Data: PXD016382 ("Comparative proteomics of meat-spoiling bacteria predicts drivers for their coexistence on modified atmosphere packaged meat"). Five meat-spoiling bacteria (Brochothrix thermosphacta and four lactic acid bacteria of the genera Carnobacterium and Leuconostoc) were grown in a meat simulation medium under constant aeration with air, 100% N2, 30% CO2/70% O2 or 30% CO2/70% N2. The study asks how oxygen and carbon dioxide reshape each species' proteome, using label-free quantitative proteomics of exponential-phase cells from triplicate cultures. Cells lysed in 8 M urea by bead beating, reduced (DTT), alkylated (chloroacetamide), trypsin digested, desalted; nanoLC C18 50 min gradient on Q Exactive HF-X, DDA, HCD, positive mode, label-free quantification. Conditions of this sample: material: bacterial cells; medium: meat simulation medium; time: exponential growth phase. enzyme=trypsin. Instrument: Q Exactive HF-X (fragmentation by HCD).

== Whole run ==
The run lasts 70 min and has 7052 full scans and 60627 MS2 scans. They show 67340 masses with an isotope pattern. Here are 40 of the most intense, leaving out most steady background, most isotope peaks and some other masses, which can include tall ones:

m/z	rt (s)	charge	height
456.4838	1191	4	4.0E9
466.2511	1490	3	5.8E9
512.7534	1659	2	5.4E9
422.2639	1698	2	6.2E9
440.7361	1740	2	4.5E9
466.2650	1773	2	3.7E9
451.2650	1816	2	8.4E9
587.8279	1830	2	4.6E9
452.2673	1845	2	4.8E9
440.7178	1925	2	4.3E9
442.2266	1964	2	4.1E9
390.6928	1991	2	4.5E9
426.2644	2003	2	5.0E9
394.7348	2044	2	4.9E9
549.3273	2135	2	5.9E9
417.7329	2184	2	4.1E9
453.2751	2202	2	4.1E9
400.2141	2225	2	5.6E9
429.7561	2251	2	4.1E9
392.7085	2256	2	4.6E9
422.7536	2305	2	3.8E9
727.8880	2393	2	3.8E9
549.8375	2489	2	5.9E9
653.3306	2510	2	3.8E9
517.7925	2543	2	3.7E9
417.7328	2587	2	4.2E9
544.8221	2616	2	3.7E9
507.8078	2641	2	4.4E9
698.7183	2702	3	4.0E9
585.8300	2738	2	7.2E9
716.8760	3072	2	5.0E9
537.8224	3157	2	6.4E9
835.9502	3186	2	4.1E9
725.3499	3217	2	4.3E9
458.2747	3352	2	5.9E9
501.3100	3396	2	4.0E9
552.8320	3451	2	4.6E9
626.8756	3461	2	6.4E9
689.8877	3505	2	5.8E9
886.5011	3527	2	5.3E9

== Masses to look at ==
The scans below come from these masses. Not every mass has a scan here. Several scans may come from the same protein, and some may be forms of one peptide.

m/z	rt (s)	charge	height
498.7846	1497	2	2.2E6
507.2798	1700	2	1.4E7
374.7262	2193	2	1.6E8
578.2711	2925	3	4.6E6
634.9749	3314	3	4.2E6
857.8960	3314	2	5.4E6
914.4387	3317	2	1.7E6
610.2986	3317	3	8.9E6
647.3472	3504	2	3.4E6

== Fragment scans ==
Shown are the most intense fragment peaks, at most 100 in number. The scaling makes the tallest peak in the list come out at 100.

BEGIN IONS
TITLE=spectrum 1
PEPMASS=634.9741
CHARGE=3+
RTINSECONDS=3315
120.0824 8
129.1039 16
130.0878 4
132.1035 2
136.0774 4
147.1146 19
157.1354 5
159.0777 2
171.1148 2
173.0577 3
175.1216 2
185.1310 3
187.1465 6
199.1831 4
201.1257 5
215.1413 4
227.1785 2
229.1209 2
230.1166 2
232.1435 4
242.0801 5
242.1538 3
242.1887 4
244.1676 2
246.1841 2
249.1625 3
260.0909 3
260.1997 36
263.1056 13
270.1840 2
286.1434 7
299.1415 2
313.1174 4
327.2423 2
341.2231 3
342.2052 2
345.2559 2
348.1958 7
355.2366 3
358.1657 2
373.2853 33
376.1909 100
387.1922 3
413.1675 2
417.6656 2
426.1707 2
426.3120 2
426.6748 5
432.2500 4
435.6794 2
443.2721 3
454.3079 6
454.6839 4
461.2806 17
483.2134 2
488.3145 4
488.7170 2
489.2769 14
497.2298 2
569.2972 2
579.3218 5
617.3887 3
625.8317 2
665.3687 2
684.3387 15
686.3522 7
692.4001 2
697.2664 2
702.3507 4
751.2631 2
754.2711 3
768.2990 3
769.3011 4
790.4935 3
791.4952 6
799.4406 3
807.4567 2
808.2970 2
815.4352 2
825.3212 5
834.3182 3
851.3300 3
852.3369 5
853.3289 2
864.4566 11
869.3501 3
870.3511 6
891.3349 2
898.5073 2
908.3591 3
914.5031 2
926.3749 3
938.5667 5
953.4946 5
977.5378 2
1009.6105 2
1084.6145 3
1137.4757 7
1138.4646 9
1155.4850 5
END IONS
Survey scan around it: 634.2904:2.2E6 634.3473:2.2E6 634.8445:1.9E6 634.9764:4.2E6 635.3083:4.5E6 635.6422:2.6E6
Best hit: [Carbamidomethyl]-QHGDDSGATLGDIFGDKL (confidence 50%); else QH[Carbamidomethyl]GDDSGATLGDIFGDKL (confidence 15%)
Source protein: 30S ribosomal protein S1 (rpsA, A0AB35G0T7), if the peptide is right
Peak labels for the first candidate: 132.1035 -> y1 | 260.1997 -> y2 | 432.2500 -> y4 | 579.3218 -> y5 | 692.4001 -> y6 | 864.4566 -> y8 | 977.5378 -> y9 | 489.2769 -> y9 2+ | 697.2664 -> b6 | 754.2711 -> b7 | 825.3212 -> b8 | 413.1675 -> b8 2+ | 926.3749 -> b9 | 242.1887 -> y2-H2O | 808.2970 -> b8-NH3 | 908.3591 -> b9-H2O | 454.6839 -> b9-H2O 2+ | 120.0824 -> immonium F

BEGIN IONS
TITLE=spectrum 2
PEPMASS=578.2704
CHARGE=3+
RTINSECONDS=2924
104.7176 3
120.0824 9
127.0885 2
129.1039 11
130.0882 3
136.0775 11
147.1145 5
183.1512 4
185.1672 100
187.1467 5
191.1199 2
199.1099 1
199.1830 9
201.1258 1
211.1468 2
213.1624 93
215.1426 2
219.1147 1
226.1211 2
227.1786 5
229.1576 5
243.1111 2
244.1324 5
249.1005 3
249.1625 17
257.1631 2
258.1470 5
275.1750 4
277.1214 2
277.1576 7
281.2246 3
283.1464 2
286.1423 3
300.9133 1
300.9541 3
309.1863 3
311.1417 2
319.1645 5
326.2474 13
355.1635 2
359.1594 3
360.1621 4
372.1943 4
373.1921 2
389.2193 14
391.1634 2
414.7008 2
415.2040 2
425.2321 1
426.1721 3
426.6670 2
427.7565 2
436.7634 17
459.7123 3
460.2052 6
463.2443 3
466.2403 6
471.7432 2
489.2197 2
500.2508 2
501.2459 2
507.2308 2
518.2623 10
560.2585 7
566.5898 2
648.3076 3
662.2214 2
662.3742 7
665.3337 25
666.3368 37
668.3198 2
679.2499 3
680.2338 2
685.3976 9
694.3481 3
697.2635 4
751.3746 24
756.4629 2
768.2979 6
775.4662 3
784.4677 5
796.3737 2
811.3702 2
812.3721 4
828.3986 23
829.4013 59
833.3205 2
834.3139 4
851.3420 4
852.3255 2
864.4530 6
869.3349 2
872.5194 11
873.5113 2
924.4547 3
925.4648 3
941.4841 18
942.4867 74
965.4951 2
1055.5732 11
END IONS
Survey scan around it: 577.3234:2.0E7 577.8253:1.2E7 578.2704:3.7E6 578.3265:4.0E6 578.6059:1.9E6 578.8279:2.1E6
Best hit: QHGDDSGATLGDIFGDK (confidence 90%)
Source protein: 30S ribosomal protein S1 (rpsA, A0AB35G0T7)
Peak labels: 147.1145 -> y1 | 319.1645 -> y3 | 466.2403 -> y4 | 694.3481 -> y6 | 751.3746 -> y7 | 864.4530 -> y8 | 965.4951 -> y9 | 648.3076 -> y13 2+ | 697.2635 -> b7 | 768.2979 -> b8 | 869.3349 -> b9 | 129.1039 -> y1-H2O | 130.0882 -> y1-NH3 | 244.1324 -> y2-H2O | 249.1005 -> b2-NH3 | 679.2499 -> b7-H2O | 680.2338 -> b7-NH3 | 851.3420 -> b9-H2O | 852.3255 -> b9-NH3 | 426.1721 -> b9-H2O 2+ | 426.6670 -> b9-NH3 2+ | 120.0824 -> immonium F
Another precursor seems to contribute: VLLYFENQK (2+), giving 213.1624 -> b2 | 275.1750 -> y2 | 326.2474 -> b3 | 389.2193 -> y3 | 518.2623 -> y4 | 665.3337 -> y5 | 828.3986 -> y6 | 941.4841 -> y7

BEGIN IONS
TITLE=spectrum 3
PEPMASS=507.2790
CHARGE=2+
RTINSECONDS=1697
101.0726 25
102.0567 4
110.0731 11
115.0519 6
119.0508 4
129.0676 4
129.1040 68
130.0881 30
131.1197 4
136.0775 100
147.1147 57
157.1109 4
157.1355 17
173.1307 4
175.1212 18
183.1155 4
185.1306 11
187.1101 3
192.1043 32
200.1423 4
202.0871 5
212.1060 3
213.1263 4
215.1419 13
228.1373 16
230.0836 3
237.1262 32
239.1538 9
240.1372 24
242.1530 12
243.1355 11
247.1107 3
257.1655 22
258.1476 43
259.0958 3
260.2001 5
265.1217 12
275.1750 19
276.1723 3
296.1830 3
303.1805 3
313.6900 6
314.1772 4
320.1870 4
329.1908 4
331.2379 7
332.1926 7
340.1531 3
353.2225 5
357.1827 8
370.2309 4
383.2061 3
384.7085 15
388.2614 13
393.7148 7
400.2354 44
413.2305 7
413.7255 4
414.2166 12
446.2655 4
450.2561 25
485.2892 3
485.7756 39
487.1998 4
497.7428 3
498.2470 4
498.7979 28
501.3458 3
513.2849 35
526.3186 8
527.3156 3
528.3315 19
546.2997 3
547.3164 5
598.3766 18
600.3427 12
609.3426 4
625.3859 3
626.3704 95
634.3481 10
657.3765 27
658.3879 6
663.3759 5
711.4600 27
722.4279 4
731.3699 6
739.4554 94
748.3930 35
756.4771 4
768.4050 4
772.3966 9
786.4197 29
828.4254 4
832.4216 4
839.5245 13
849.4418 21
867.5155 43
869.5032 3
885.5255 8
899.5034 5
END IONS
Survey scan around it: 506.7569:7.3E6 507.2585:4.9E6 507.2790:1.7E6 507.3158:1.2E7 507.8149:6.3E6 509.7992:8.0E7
Best hit: [Carbamyl]-ALEEKPQR (confidence 80%)
Source protein: 30S ribosomal protein S1 (rpsA, A0AB35G0T7), if the peptide is right
Peak labels: 175.1212 -> y1 | 303.1805 -> y2 | 400.2354 -> y3 | 528.3315 -> y4 | 657.3765 -> y5 | 329.1908 -> y5 2+ | 786.4197 -> y6 | 393.7148 -> y6 2+ | 899.5034 -> y7 | 450.2561 -> y7 2+ | 115.0519 -> b1 | 228.1373 -> b2 | 357.1827 -> b3 | 157.1109 -> y1-H2O | 383.2061 -> y3-NH3 | 320.1870 -> y5-H2O 2+ | 768.4050 -> y6-H2O | 384.7085 -> y6-H2O 2+ | 200.1423 -> a2 | 101.0726 -> immonium Q | 102.0567 -> immonium E

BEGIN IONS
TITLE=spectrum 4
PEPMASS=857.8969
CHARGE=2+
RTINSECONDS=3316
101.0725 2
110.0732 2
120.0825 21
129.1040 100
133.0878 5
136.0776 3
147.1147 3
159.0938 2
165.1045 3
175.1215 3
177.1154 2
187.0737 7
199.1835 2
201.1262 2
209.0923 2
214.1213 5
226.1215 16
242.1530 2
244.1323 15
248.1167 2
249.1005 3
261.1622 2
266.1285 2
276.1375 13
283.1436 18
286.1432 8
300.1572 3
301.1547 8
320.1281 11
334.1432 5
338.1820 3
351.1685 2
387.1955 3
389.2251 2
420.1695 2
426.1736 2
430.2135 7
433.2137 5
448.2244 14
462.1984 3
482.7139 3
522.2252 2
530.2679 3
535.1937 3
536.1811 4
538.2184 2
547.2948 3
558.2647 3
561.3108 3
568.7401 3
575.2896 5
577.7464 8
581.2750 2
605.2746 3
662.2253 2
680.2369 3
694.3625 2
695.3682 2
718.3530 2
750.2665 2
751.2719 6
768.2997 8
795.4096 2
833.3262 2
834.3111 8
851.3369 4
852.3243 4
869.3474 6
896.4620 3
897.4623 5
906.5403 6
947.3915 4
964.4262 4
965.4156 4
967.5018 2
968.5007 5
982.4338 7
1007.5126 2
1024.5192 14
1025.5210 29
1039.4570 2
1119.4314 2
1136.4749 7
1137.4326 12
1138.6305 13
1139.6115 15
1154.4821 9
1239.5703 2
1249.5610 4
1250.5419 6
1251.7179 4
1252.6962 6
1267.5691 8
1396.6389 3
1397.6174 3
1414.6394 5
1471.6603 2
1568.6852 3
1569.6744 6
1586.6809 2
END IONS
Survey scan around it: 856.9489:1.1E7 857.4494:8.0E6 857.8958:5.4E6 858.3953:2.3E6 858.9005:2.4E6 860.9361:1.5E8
Against scan 2, this peptide measures about 18.01 Da lighter. The peaks in common include that scan's b8, b9 and y1. Shifted by that mass: that scan's y3 to 301.1547, y4 to 448.2244.
Best hit: QHGDDSGATLGDIFGD[Dehydrated]K (confidence 90%)
Source protein: 30S ribosomal protein S1 (rpsA, A0AB35G0T7)
Peak labels: 147.1147 -> y1 | 244.1323 -> y2 | 301.1547 -> y3 | 448.2244 -> y4 | 561.3108 -> y5 | 266.1285 -> b2 | 768.2997 -> b8 | 869.3474 -> b9 | 982.4338 -> b10 | 1039.4570 -> b11 | 1154.4821 -> b12 | 577.7464 -> b12 2+ | 1267.5691 -> b13 | 1414.6394 -> b14 | 1471.6603 -> b15 | 1568.6852 -> b16 | 129.1040 -> y1-H2O | 226.1215 -> y2-H2O | 283.1436 -> y3-H2O | 430.2135 -> y4-H2O | 248.1167 -> b2-H2O | 249.1005 -> b2-NH3 | 420.1695 -> b4-H2O | 535.1937 -> b5-H2O | 536.1811 -> b5-NH3 | 680.2369 -> b7-NH3 | 751.2719 -> b8-NH3 | 851.3369 -> b9-H2O | 852.3243 -> b9-NH3 | 426.1736 -> b9-H2O 2+ | 964.4262 -> b10-H2O | 965.4156 -> b10-NH3 | 482.7139 -> b10-H2O 2+ | 1136.4749 -> b12-H2O | 568.7401 -> b12-H2O 2+ | 1249.5610 -> b13-H2O | 1250.5419 -> b13-NH3 | 1396.6389 -> b14-H2O | 1397.6174 -> b14-NH3 | 101.0725 -> a1 | 1239.5703 -> a13 | 261.1622 -> int(IF) | 286.1432 -> int(LGD) | 433.2137 -> int(GDIF) | 110.0732 -> immonium H | 120.0825 -> immonium F

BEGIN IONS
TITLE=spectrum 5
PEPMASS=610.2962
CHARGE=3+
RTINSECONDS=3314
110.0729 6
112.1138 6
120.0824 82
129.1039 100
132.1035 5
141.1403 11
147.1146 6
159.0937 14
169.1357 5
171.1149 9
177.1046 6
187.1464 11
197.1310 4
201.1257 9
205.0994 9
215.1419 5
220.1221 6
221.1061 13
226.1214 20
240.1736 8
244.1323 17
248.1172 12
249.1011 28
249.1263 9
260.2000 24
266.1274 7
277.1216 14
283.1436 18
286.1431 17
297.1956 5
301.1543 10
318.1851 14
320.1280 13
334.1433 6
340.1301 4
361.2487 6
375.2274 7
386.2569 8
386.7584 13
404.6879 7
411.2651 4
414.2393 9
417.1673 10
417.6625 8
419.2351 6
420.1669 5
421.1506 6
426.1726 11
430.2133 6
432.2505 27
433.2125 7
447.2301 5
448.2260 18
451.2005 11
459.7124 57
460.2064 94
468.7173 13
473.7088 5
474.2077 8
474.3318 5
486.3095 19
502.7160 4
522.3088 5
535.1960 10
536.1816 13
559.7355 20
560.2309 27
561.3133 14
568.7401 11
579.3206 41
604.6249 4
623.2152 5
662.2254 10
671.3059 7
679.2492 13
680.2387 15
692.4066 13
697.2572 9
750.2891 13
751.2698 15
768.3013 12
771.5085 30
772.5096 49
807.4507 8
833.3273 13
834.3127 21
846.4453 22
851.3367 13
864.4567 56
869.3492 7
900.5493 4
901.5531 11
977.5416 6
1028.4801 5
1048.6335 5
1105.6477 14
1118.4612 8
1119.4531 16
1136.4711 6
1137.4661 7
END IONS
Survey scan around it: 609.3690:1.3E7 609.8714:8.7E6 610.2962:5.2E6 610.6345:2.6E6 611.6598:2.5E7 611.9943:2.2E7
Best hit: [Gln->pyro-Glu]-QHGDDSGATLGDIFGDKL (confidence 90%)
Source protein: 30S ribosomal protein S1 (rpsA, A0AB35G0T7)
Peak labels: 132.1035 -> y1 | 260.2000 -> y2 | 375.2274 -> y3 | 432.2505 -> y4 | 579.3206 -> y5 | 692.4066 -> y6 | 864.4567 -> y8 | 977.5416 -> y9 | 249.1011 -> b2 | 421.1506 -> b4 | 536.1816 -> b5 | 623.2152 -> b6 | 680.2387 -> b7 | 751.2698 -> b8 | 1137.4661 -> b12 | 414.2393 -> y4-H2O | 561.3133 -> y5-H2O | 846.4453 -> y8-H2O | 662.2254 -> b7-H2O | 834.3127 -> b9-H2O | 417.6625 -> b9-H2O 2+ | 502.7160 -> b11-H2O 2+ | 1119.4531 -> b12-H2O | 560.2309 -> b12-H2O 2+ | 221.1061 -> a2 | 286.1431 -> int(LGD) | 301.1543 -> int(GDK) | 320.1280 -> int(FGD) | 433.2125 -> int(GDIF) | 448.2260 -> int(FGDK) | 110.0729 -> immonium H | 120.0824 -> immonium F
Another precursor seems to contribute: LGFEPTVILTK (2+), giving 147.1146 -> y1 | 171.1149 -> b2 | 318.1851 -> b3 | 361.2487 -> y3 | 447.2301 -> b4 | 474.3318 -> y4 | 771.5085 -> y7 | 900.5493 -> y8

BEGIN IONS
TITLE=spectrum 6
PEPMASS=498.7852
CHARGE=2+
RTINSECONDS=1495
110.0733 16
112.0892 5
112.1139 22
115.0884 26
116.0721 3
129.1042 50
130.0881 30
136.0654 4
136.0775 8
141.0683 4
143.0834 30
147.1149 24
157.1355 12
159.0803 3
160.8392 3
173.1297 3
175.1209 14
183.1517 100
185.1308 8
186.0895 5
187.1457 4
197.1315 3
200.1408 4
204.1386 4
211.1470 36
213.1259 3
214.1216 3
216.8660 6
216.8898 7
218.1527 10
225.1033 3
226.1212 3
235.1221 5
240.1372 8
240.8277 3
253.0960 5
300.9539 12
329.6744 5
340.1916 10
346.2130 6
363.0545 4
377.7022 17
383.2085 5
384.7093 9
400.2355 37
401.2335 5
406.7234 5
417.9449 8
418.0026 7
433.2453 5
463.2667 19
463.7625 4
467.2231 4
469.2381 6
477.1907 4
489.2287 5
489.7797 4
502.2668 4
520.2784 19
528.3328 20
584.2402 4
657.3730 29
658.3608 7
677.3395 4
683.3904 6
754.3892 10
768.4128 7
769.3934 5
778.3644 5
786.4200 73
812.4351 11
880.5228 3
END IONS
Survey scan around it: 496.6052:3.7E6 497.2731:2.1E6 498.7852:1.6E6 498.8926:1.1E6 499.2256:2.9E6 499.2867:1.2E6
Best hit: no peptide assigned

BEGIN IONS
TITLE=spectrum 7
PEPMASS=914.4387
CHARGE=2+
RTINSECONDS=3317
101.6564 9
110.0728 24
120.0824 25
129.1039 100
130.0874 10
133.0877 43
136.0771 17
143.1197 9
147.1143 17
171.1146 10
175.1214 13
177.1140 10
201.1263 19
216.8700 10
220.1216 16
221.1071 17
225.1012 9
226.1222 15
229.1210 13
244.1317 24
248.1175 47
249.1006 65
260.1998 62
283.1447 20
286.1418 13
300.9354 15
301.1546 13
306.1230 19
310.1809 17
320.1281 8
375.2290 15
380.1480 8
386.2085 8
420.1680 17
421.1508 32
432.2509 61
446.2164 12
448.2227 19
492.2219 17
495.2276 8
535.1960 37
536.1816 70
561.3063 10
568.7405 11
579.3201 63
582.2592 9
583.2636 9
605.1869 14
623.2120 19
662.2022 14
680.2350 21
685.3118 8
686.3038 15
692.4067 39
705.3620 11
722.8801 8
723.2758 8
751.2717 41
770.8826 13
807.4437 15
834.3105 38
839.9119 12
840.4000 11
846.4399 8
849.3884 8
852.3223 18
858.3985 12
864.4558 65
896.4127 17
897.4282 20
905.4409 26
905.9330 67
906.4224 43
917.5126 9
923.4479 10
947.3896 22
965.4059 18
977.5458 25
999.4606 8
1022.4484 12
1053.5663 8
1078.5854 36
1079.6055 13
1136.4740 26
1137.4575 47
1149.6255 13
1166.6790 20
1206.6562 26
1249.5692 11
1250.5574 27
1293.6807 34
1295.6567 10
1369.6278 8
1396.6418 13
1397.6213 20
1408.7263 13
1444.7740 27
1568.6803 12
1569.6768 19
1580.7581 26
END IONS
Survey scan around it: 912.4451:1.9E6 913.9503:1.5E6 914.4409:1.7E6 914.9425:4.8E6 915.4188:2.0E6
Best hit: QHGDD[Dehydrated]SGATLGDIFGDKL (confidence 50%); else QHGD[Dehydrated]DSGATLGDIFGDKL (confidence 25%); else QHGDDS[Dehydrated]GATLGDIFGDKL (confidence 10%)
Source protein: 30S ribosomal protein S1 (rpsA, A0AB35G0T7)
Peak labels for the first candidate: 260.1998 -> y2 | 375.2290 -> y3 | 432.2509 -> y4 | 579.3201 -> y5 | 692.4067 -> y6 | 864.4558 -> y8 | 977.5458 -> y9 | 1078.5854 -> y10 | 1149.6255 -> y11 | 1206.6562 -> y12 | 1293.6807 -> y13 | 535.1960 -> b5 | 1136.4740 -> b12 | 568.7405 -> b12 2+ | 1249.5692 -> b13 | 1396.6418 -> b14 | 1568.6803 -> b16 | 561.3063 -> y5-H2O | 846.4399 -> y8-H2O | 248.1175 -> b2-H2O | 249.1006 -> b2-NH3 | 306.1230 -> b3-NH3 | 420.1680 -> b4-H2O | 421.1508 -> b4-NH3 | 834.3105 -> b9-NH3 | 947.3896 -> b10-NH3 | 905.4409 -> prec-H2O 2+ | 905.9330 -> prec-NH3 2+ | 143.1197 -> int(LG-CO) | 171.1146 -> int(LG) | 201.1263 -> int(DI-CO) | 229.1210 -> int(DI) | 244.1317 -> int(DK) | 286.1418 -> int(LGD) | 301.1546 -> int(GDK) | 320.1281 -> int(FGD) | 448.2227 -> int(FGDK) | 110.0728 -> immonium H | 120.0824 -> immonium F | 1569.6768 -> b16 M+1

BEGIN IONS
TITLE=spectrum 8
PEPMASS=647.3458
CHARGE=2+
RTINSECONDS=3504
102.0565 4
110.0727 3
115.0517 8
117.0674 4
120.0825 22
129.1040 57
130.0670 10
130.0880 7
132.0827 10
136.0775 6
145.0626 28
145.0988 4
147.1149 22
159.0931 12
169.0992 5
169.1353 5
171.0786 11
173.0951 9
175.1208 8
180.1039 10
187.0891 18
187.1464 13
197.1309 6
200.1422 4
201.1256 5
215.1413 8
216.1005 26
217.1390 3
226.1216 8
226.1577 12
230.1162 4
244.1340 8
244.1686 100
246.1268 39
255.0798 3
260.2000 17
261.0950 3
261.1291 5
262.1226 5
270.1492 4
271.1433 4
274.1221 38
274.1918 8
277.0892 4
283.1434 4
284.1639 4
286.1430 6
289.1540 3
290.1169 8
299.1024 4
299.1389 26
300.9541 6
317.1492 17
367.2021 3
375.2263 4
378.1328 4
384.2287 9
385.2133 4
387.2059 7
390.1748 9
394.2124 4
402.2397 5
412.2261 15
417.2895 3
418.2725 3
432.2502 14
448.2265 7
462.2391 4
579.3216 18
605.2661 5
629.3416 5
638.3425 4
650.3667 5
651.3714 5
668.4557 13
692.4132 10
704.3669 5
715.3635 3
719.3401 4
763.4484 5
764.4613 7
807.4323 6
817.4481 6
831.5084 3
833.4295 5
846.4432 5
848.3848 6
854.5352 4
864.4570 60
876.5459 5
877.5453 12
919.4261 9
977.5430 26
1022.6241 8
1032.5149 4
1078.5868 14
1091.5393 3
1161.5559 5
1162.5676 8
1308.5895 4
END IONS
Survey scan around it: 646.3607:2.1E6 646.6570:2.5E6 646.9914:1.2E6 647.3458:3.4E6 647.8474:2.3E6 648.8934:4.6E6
Against scan 5, this peptide measures about 535.19 Da lighter. Recurring here: that scan's y2, y3, y4, y5, y6, y8 and y9.
Best hit: SGATLGDIFGDKL (confidence 99%)
Source protein: 30S ribosomal protein S1 (rpsA, A0AB35G0T7)
Peak labels: 260.2000 -> y2 | 375.2263 -> y3 | 432.2502 -> y4 | 579.3216 -> y5 | 692.4132 -> y6 | 807.4323 -> y7 | 864.4570 -> y8 | 977.5430 -> y9 | 1078.5868 -> y10 | 145.0626 -> b2 | 216.1005 -> b3 | 317.1492 -> b4 | 715.3635 -> b8 | 846.4432 -> y8-H2O | 299.1389 -> b4-H2O | 412.2261 -> b5-H2O | 117.0674 -> a2 | 289.1540 -> a4 | 638.3425 -> prec-H2O 2+ | 230.1162 -> int(GAT) | 286.1430 -> int(LGD) | 448.2265 -> int(FGDK) | 120.0825 -> immonium F

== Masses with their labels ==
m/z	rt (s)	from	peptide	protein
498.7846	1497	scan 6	unassigned	-
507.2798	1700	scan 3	[Carbamyl]-ALEEKPQR (uncertain)	rpsA, if the peptide is right
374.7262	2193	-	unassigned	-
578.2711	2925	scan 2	QHGDDSGATLGDIFGDK	rpsA
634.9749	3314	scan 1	[Carbamidomethyl]-QHGDDSGATLGDIFGDKL (uncertain)	rpsA, if the peptide is right
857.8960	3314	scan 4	QHGDDSGATLGDIFGD[Dehydrated]K	rpsA
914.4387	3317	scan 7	QHGDD[Dehydrated]SGATLGDIFGDKL (site uncertain)	rpsA
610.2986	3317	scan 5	[Gln->pyro-Glu]-QHGDDSGATLGDIFGDKL	rpsA
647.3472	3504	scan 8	SGATLGDIFGDKL	rpsA

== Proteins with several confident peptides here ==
- Scans 2, 4, 5, 7 and 8: 3 peptides of 30S ribosomal protein S1 (rpsA, A0AB35G0T7). These scans cover residues 380-397 of its 397 residues. Scans 1 and 3 may belong here too.